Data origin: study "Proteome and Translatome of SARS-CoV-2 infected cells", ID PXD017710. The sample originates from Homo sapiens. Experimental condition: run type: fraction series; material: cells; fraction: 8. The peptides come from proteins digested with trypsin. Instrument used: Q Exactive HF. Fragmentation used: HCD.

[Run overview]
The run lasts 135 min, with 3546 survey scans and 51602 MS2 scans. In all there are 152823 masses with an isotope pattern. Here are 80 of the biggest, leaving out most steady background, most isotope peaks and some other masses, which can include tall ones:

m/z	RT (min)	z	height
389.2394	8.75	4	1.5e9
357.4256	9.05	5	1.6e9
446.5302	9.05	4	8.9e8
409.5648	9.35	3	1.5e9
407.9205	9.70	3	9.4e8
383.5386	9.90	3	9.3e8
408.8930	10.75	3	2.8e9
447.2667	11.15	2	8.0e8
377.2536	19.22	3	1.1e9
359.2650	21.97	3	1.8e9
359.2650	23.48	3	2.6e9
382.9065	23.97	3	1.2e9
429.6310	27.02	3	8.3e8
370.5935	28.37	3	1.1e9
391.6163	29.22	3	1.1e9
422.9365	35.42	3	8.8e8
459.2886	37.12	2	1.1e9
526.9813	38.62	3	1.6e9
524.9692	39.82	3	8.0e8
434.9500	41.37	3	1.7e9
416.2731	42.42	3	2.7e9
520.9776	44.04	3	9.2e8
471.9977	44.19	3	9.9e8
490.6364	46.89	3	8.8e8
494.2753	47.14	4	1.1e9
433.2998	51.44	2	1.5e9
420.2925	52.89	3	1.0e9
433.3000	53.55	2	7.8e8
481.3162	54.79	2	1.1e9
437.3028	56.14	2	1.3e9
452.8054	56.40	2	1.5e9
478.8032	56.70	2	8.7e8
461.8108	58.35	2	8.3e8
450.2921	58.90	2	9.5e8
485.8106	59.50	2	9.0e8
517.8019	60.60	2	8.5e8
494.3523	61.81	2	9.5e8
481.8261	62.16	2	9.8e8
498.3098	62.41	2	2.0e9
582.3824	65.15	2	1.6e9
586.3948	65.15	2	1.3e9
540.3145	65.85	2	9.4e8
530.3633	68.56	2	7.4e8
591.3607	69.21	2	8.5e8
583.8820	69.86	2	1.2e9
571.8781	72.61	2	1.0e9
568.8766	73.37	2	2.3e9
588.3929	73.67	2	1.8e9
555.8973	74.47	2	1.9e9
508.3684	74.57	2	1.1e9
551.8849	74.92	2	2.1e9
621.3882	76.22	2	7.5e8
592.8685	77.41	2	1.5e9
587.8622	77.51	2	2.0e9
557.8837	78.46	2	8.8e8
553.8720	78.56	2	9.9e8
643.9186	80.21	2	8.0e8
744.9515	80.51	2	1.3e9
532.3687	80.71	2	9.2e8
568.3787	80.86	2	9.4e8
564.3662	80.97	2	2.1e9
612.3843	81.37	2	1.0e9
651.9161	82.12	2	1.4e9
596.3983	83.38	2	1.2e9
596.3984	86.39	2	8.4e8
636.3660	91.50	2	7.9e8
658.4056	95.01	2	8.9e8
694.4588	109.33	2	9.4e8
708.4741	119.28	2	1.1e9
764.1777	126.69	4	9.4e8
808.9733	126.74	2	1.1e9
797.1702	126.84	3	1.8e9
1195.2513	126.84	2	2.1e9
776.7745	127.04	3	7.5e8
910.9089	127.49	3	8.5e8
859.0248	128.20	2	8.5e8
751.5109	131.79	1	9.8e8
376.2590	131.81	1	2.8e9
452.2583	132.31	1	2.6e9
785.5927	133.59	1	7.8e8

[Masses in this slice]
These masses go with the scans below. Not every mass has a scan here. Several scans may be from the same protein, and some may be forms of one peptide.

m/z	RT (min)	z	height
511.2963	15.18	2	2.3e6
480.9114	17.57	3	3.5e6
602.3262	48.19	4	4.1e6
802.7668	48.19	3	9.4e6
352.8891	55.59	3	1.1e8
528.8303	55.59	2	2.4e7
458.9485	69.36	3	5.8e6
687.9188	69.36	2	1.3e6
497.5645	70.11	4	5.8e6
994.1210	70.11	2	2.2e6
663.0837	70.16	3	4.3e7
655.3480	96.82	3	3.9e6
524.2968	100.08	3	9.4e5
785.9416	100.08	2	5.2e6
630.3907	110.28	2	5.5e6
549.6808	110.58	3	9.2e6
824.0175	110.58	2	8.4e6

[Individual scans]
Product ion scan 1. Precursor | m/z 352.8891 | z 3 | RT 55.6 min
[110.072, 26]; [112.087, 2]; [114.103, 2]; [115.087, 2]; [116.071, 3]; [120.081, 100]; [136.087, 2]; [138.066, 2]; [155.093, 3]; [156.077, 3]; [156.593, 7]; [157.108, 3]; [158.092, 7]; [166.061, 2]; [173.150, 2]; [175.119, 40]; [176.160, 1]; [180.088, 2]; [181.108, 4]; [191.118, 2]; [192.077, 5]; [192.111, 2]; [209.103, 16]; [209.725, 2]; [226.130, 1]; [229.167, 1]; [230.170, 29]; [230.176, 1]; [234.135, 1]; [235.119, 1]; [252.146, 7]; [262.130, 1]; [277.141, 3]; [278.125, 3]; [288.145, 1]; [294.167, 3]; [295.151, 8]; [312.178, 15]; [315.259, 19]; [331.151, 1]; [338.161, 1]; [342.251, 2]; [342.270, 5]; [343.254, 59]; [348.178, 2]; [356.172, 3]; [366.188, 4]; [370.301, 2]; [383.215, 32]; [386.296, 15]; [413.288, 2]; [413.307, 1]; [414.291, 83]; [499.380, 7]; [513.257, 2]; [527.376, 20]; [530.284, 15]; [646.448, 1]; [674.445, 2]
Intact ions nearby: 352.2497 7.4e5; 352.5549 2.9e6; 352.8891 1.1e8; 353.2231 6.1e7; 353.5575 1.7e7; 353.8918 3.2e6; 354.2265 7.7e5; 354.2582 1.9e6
Annotated peaks: 175.119 (y1 +R) | 312.178 (y2 +H) | 156.593 (y2^2) | 383.215 (y3 +A) | 192.111 (y3^2) | 530.284 (y4 +F) | 343.254 (b1 +(+229.16)-L) | 414.291 (b2 +A) | 527.376 (b3 +L) | 674.445 (b4 +F) | 157.108 (y1-H2O) | 158.092 (y1-NH3) | 294.167 (y2-H2O) | 295.151 (y2-NH3) | 366.188 (y3-NH3) | 513.257 (y4-NH3) | 315.259 (a1) | 386.296 (a2) | 499.380 (a3) | 646.448 (a4) | 181.108 (int AH-CO) | 209.103 (int AH) | 356.172 (int FAH) | 110.072 (imm(H)) | 112.087 (imm(R-NH3)) | 120.081 (imm(F)) | 230.170 (intact tag)
Call: (+229.16)-LALFAHR
Confidence: high

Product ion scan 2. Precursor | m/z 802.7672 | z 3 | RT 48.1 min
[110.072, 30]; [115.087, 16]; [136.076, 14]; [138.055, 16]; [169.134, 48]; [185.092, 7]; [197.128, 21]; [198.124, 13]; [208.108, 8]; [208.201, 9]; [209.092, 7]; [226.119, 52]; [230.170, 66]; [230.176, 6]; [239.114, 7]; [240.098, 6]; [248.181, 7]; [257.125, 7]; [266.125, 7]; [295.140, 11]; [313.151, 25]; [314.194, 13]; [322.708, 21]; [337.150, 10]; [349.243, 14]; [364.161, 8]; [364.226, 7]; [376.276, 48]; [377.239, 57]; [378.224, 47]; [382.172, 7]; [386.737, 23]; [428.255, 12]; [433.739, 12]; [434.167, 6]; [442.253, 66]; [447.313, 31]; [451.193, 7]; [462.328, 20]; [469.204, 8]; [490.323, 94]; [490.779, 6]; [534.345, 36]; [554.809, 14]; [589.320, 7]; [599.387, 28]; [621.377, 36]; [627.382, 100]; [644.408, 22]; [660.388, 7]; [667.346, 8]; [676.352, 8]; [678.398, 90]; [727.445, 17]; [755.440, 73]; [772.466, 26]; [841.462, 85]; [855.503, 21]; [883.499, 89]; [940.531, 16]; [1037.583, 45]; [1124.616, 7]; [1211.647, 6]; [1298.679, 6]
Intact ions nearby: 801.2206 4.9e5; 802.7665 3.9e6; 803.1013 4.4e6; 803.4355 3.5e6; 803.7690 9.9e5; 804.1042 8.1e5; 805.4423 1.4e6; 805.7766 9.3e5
Annotated peaks: 376.276 (y1 +K(+229.16)) | 447.313 (y2 +A) | 534.345 (y3 +S) | 621.377 (y4 +S) | 678.398 (y5 +G) | 841.462 (y6 +Y) | 940.531 (y7 +V) | 1037.583 (y8 +P) | 1124.616 (y9 +S) | 1211.647 (y10 +S) | 1298.679 (y11 +S) | 377.239 (b1 +(+229.16)-F) | 490.323 (b2 +I) | 627.382 (b3 +H) | 314.194 (b3^2) | 755.440 (b4 +Q) | 378.224 (b4^2) | 883.499 (b5 +Q) | 442.253 (b5^2) | 490.779 (b6^2 +P) | 554.809 (b7^2 +Q) | 660.388 (y5-H2O) | 433.739 (b5-NH3^2) | 589.320 (b8-H2O^2) | 676.352 (b10-H2O^2) | 349.243 (a1) | 462.328 (a2) | 599.387 (a3) | 727.445 (a4) | 855.503 (a5) | 169.134 (int PV-CO) | 185.092 (int SP) | 197.128 (int PV) | 198.124 (int QP-CO) | 226.119 (int QP) | 257.125 (int QQ) | 266.125 (int HQ) | 295.140 (int PQS-H2O) | 313.151 (int PQS) | 110.072 (imm(H)) | 136.076 (imm(Y)) | 230.170 (intact tag)
Call: (+229.16)-FIHQQPQSSSPVYGSSAK(+229.16)
Confidence: high

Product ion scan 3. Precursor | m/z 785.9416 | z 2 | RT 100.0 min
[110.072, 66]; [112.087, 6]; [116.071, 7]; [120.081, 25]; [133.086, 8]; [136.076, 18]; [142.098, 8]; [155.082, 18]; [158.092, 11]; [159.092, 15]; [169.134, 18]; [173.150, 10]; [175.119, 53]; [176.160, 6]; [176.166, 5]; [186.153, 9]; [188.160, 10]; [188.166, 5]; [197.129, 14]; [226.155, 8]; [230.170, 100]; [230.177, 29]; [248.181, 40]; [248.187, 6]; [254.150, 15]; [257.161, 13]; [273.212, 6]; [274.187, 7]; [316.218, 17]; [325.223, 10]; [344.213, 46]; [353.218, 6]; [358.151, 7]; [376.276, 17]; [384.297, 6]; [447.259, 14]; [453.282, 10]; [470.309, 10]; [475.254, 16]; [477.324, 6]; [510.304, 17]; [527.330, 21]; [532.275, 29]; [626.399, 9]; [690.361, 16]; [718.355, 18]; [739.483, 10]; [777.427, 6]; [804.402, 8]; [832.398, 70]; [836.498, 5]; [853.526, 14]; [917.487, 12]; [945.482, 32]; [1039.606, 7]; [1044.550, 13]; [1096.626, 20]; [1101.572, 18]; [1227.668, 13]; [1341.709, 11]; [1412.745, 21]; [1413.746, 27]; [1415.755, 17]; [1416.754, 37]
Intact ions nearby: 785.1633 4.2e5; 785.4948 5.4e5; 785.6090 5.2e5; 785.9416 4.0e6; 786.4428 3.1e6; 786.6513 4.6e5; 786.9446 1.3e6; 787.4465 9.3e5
Annotated peaks: 175.119 (y1 +R) | 274.187 (y2 +V) | 470.309 (y4 +PV) | 527.330 (y5 +G) | 626.399 (y6 +V) | 739.483 (y7 +L) | 853.526 (y8 +N) | 1039.606 (y9 +W) | 1096.626 (y10 +G) | 1227.668 (y11 +M) | 344.213 (b1 +(+229.16)-N) | 475.254 (b2 +M) | 532.275 (b3 +G) | 718.355 (b4 +W) | 832.398 (b5 +N) | 945.482 (b6 +L) | 1044.550 (b7 +V) | 1101.572 (b8 +G) | 158.092 (y1-NH3) | 257.161 (y2-NH3) | 453.282 (y4-NH3) | 510.304 (y5-NH3) | 836.498 (y8-NH3) | 316.218 (a1) | 447.259 (a2) | 690.361 (a4) | 804.402 (a5) | 917.487 (a6) | 777.427 (prec-NH3^2) | 155.082 (int GP) | 169.134 (int PV-CO) | 197.129 (int PV) | 254.150 (int VGP) | 353.218 (int VGPV) | 358.151 (int GWN) | 112.087 (imm(R-NH3)) | 159.092 (imm(W)) | 230.170 (intact tag)
Call: (+229.16)-NMGWNLVGPVVR
Confidence: high

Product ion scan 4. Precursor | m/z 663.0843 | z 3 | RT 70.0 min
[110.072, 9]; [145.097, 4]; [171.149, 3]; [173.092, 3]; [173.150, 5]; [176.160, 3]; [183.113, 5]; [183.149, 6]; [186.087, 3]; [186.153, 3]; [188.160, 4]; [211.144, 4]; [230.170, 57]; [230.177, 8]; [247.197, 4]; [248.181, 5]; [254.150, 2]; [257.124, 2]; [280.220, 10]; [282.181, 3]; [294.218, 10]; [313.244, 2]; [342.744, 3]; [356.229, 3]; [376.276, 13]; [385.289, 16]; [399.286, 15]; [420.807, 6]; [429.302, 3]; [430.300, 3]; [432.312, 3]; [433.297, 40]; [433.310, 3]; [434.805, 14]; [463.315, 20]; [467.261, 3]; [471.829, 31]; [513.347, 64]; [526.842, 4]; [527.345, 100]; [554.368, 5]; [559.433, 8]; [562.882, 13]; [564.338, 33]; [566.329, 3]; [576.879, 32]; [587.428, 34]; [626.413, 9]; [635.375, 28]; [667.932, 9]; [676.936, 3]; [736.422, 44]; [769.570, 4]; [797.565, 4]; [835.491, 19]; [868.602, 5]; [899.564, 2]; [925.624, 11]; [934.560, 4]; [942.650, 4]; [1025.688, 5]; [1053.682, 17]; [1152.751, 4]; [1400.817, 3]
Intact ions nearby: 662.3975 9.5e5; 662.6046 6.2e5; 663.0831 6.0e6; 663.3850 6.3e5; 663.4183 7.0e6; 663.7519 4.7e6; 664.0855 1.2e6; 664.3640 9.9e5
Annotated peaks: 376.276 (y1 +K(+229.16)) | 433.297 (y2 +G) | 564.338 (y3 +M) | 635.375 (y4 +A) | 736.422 (y5 +T) | 835.491 (y6 +V) | 934.560 (y7 +V) | 1400.817 (y12) | 587.428 (b1 +(+229.16)-K(+229.16)) | 294.218 (b1^2) | 342.744 (b2^2 +P) | 797.565 (b3 +I) | 399.286 (b3^2) | 868.602 (b4 +A) | 434.805 (b4^2) | 925.624 (b5 +G) | 463.315 (b5^2) | 1053.682 (b6 +Q) | 527.345 (b6^2) | 1152.751 (b7 +V) | 576.879 (b7^2) | 626.413 (b8^2 +V) | 676.936 (b9^2 +T) | 667.932 (b9-H2O^2) | 559.433 (a1) | 769.570 (a3) | 1025.688 (a6) | 145.097 (int TA-CO) | 173.092 (int TA) | 183.149 (int PI-CO) | 186.087 (int GQ) | 211.144 (int PI) | 257.124 (int AGQ) | 282.181 (int PIA) | 467.261 (int PIAGQ) | 566.329 (int PIAGQV) | 230.170 (intact tag)
Call: (+229.16)-K(+229.16)PIAGQVVTAMGK(+229.16)
Confidence: high

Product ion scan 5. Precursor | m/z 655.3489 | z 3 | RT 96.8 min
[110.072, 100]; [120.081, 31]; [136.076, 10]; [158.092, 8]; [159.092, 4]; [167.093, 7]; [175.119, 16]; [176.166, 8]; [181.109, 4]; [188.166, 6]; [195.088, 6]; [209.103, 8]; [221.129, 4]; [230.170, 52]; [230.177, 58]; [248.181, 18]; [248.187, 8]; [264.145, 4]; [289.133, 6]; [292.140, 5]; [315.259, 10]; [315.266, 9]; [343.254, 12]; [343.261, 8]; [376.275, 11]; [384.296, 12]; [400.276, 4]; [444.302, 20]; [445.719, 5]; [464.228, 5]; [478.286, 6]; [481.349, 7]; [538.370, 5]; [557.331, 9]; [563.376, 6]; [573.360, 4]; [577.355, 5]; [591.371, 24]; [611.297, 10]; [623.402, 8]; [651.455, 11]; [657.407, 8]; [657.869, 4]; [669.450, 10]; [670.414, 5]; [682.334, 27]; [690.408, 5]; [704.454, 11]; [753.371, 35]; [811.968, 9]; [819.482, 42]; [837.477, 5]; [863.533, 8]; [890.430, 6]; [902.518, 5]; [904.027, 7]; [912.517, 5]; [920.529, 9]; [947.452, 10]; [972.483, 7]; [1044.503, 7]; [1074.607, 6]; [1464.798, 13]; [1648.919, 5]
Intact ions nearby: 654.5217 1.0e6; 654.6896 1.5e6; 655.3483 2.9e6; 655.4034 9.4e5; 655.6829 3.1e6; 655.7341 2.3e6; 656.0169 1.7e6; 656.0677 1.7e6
Annotated peaks: 175.119 (y1 +R) | 464.228 (y4 +SAM) | 611.297 (y5 +F) | 682.334 (y6 +A) | 753.371 (y7 +A) | 890.430 (y8 +H) | 445.719 (y8^2) | 947.452 (y9 +G) | 1044.503 (y10 +P) | 343.254 (b1 +(+229.16)-I) | 444.302 (b2 +T) | 591.371 (b3 +F) | 704.454 (b4 +L) | 819.482 (b5 +D) | 920.529 (b6 +T) | 1074.607 (b8 +PG) | 158.092 (y1-NH3) | 289.133 (y2-NH3) | 573.360 (b3-H2O) | 902.518 (b6-H2O) | 315.259 (a1) | 563.376 (a3) | 167.093 (int GH-CO) | 181.109 (int HA-CO) | 195.088 (int GH) | 209.103 (int HA) | 292.140 (int PGH) | 110.072 (imm(H)) | 120.081 (imm(F)) | 230.170 (intact tag)
Call: (+229.16)-ITFLDTPGHAAFSAMR
Confidence: high

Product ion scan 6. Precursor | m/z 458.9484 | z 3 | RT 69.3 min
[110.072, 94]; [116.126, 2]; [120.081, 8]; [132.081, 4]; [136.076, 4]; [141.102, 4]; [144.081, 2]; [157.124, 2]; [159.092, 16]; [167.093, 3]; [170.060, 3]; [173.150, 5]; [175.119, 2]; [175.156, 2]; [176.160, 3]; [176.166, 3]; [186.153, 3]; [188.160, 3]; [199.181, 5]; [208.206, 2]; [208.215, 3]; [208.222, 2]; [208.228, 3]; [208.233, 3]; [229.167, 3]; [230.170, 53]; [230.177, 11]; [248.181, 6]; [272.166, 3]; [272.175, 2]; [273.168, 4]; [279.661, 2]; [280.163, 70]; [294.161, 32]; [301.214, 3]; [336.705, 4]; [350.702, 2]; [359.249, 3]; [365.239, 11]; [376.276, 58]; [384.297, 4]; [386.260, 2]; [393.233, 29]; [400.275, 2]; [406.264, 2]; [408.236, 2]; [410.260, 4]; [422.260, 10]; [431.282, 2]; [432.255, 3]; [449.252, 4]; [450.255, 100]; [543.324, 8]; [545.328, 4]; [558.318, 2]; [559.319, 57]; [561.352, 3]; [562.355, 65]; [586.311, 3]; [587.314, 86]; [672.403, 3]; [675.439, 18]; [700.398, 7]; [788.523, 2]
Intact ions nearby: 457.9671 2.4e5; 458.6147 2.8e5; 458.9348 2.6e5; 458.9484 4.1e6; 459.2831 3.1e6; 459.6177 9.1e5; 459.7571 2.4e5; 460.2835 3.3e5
Annotated peaks: 376.276 (y1 +K(+229.16)) | 562.355 (y2 +W) | 675.439 (y3 +L) | 788.523 (y4 +L) | 393.233 (b1 +(+229.16)-Y) | 450.255 (b2 +G) | 587.314 (b3 +H) | 294.161 (b3^2) | 700.398 (b4 +L) | 350.702 (b4^2) | 359.249 (y1-NH3) | 545.328 (y2-NH3) | 273.168 (y2-NH3^2) | 365.239 (a1) | 422.260 (a2) | 559.319 (a3) | 672.403 (a4) | 110.072 (imm(H)) | 136.076 (imm(Y)) | 159.092 (imm(W)) | 230.170 (intact tag)
Call: (+229.16)-YGHLLWK(+229.16)
Confidence: high

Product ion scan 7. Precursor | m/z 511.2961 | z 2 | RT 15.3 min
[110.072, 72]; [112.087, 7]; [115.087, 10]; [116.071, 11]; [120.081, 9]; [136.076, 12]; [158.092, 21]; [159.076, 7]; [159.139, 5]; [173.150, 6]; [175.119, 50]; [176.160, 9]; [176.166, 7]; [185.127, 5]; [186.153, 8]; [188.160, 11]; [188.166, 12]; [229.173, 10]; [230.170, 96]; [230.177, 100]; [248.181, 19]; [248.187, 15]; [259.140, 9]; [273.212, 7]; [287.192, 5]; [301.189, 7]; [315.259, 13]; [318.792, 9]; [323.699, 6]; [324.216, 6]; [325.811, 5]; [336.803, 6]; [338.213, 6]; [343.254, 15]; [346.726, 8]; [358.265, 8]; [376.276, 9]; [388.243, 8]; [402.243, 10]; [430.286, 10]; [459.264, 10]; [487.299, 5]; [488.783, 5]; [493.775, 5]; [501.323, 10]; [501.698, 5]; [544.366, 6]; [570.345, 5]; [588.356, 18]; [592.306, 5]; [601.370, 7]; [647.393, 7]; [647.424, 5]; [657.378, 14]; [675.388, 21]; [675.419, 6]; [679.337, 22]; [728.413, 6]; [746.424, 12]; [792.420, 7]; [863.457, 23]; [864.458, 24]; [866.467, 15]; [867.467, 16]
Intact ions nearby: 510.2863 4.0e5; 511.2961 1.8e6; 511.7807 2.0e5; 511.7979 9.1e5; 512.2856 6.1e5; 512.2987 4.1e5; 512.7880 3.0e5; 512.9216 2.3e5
Annotated peaks: 175.119 (y1 +R) | 592.306 (y6) | 679.337 (y7 +S) | 343.254 (b1 +(+229.16)-I) | 430.286 (b2 +S) | 501.323 (b3 +A) | 588.356 (b4 +S) | 675.388 (b5 +S) | 746.424 (b6 +A) | 158.092 (y1-NH3) | 259.140 (y2-NH3) | 570.345 (b4-H2O) | 657.378 (b5-H2O) | 728.413 (b6-H2O) | 315.259 (a1) | 647.393 (a5) | 112.087 (imm(R-NH3)) | 230.170 (intact tag)
Call: (+229.16)-ISASSATR
Confidence: high

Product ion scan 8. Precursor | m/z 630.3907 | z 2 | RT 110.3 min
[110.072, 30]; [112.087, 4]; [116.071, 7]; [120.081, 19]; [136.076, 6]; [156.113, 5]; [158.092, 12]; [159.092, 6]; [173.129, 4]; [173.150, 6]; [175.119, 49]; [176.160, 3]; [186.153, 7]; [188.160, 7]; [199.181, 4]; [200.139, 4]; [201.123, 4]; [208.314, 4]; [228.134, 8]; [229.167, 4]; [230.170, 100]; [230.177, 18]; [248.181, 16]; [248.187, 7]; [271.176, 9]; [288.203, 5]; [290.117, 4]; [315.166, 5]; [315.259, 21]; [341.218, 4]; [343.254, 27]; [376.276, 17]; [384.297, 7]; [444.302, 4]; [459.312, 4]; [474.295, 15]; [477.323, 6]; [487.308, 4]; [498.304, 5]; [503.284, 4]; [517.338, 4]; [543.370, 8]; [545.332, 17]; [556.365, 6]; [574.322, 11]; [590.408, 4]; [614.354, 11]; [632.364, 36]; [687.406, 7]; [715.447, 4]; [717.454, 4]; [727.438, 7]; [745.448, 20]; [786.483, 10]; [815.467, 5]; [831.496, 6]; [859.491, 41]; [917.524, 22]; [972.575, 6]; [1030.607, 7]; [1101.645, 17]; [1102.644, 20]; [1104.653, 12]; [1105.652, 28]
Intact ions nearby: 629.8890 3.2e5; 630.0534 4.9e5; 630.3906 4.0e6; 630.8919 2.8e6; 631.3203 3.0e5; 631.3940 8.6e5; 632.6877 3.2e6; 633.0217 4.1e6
Annotated peaks: 175.119 (y1 +R) | 288.203 (y2 +L) | 715.447 (y6) | 786.483 (y7 +A) | 917.524 (y8 +M) | 343.254 (b1 +(+229.16)-I) | 474.295 (b2 +M) | 545.332 (b3 +A) | 632.364 (b4 +S) | 745.448 (b5 +L) | 859.491 (b6 +N) | 972.575 (b7 +L) | 158.092 (y1-NH3) | 271.176 (y2-NH3) | 498.304 (y4-NH3) | 614.354 (b4-H2O) | 727.438 (b5-H2O) | 315.259 (a1) | 517.338 (a3) | 717.454 (a5) | 831.496 (a6) | 173.129 (int SL-CO) | 200.139 (int LN-CO) | 201.123 (int SL) | 228.134 (int LN) | 290.117 (int MAS) | 315.166 (int SLN) | 341.218 (int LNL) | 112.087 (imm(R-NH3)) | 230.170 (intact tag)
Call: (+229.16)-IMASLNLLR
Confidence: high

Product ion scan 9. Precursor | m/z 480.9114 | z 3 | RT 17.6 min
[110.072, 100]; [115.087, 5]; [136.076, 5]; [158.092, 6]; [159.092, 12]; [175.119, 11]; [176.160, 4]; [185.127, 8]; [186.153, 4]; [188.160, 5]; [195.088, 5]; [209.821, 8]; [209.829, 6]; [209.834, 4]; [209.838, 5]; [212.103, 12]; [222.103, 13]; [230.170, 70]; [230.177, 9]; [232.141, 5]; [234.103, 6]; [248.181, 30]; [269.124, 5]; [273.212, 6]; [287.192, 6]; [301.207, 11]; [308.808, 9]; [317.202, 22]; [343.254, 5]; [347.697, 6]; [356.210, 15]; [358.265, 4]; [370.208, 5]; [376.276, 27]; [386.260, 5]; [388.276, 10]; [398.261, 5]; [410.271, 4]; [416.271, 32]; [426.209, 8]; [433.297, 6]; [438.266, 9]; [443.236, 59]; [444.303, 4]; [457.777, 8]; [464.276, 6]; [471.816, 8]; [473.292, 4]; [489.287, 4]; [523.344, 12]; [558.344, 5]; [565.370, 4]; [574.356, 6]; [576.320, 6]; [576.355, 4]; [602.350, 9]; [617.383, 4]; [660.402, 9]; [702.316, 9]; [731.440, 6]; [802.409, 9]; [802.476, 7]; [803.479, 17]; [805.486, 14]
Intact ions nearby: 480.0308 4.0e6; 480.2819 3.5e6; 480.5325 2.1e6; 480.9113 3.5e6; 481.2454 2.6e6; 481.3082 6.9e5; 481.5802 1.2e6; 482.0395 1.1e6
Annotated peaks: 175.119 (y1 +R) | 232.141 (y2 +G) | 443.236 (y4 +PN) | 702.316 (y7 +GSD) | 317.202 (b1 +(+229.16)-S) | 416.271 (b2 +V) | 602.350 (b3 +W) | 370.208 (b4^2 +H) | 158.092 (y1-NH3) | 426.209 (y4-NH3) | 398.261 (b2-H2O) | 388.276 (a2) | 574.356 (a3) | 195.088 (int HG) | 212.103 (int PN) | 269.124 (int PNG) | 110.072 (imm(H)) | 159.092 (imm(W)) | 230.170 (intact tag)
Call: (+229.16)-SVWHGSDPNGR
Confidence: high

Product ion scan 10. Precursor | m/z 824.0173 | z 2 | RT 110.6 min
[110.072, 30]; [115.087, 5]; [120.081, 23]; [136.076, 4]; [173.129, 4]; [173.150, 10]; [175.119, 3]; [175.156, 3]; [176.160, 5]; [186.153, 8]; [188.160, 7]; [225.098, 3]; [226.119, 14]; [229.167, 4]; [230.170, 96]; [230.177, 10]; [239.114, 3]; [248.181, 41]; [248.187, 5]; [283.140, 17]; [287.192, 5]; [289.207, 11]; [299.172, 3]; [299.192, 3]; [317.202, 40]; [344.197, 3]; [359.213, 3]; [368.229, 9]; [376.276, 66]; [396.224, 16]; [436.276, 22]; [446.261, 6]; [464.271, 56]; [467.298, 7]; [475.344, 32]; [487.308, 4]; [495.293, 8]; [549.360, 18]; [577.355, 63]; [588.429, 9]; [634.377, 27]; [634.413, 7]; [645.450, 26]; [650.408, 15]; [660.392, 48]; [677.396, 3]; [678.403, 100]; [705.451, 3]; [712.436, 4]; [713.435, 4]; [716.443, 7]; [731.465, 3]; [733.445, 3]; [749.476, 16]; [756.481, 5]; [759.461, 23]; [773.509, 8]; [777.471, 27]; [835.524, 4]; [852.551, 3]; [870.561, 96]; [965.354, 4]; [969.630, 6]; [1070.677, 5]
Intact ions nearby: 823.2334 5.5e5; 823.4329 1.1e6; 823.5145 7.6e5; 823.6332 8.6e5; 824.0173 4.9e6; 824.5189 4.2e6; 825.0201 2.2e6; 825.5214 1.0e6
Annotated peaks: 376.276 (y1 +K(+229.16)) | 475.344 (y2 +V) | 588.429 (y3 +L) | 645.450 (y4 +G) | 773.509 (y5 +Q) | 870.561 (y6 +P) | 969.630 (y7 +V) | 1070.677 (y8 +T) | 317.202 (b1 +(+229.16)-S) | 464.271 (b2 +F) | 577.355 (b3 +L) | 678.403 (b4 +T) | 777.471 (b5 +V) | 756.481 (y5-NH3) | 446.261 (b2-H2O) | 660.392 (b4-H2O) | 759.461 (b5-H2O) | 289.207 (a1) | 436.276 (a2) | 549.360 (a3) | 650.408 (a4) | 749.476 (a5) | 226.119 (int PQ) | 283.140 (int PQG) | 299.172 (int QGL) | 396.224 (int PQGL) | 495.293 (int PQGLV) | 120.081 (imm(F)) | 230.170 (intact tag)
Call: (+229.16)-SFLTVPQGLVK(+229.16)
Confidence: high

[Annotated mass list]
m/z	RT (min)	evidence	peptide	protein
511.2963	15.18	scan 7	(+229.16)-ISASSATR	PXN
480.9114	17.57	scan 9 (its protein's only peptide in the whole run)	(+229.16)-SVWHGSDPNGR	COL18A1 (rests on one peptide)
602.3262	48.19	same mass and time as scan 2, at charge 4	(+229.16)-FIHQQPQSSSPVYGSSAK(+229.16)	PXN
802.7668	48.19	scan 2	(+229.16)-FIHQQPQSSSPVYGSSAK(+229.16)	PXN
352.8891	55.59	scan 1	(+229.16)-LALFAHR	VPS35
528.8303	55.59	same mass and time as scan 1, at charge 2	(+229.16)-LALFAHR	VPS35
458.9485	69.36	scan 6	(+229.16)-YGHLLWK(+229.16)	MTIF2
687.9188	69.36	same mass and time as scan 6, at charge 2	(+229.16)-YGHLLWK(+229.16)	MTIF2
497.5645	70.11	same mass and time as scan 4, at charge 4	(+229.16)-K(+229.16)PIAGQVVTAMGK(+229.16)	PXN
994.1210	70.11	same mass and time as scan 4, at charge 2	(+229.16)-K(+229.16)PIAGQVVTAMGK(+229.16)	PXN
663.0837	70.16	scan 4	(+229.16)-K(+229.16)PIAGQVVTAMGK(+229.16)	PXN
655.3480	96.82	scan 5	(+229.16)-ITFLDTPGHAAFSAMR	MTIF2
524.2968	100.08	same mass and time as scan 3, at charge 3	(+229.16)-NMGWNLVGPVVR	GLMN
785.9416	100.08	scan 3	(+229.16)-NMGWNLVGPVVR	GLMN
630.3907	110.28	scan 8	(+229.16)-IMASLNLLR	GLMN
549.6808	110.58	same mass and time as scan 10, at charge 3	(+229.16)-SFLTVPQGLVK(+229.16)	GLMN
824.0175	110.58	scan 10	(+229.16)-SFLTVPQGLVK(+229.16)	GLMN

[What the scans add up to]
- Scans 2, 4 and 7: 3 peptides of Paxillin (PXN, P49023). These scans cover residues 76-93, 257-264 and 363-375 of its 591 residues.
- Scans 3, 8 and 10: 3 peptides of Glomulin (GLMN, Q92990). These scans cover residues 60-71, 360-370 and 471-479 of its 594 residues.
- Scans 5 and 6: 2 peptides of Translation initiation factor IF-2, mitochondrial (MTIF2, P46199). These scans cover residues 230-245 and 481-487 of its 727 residues.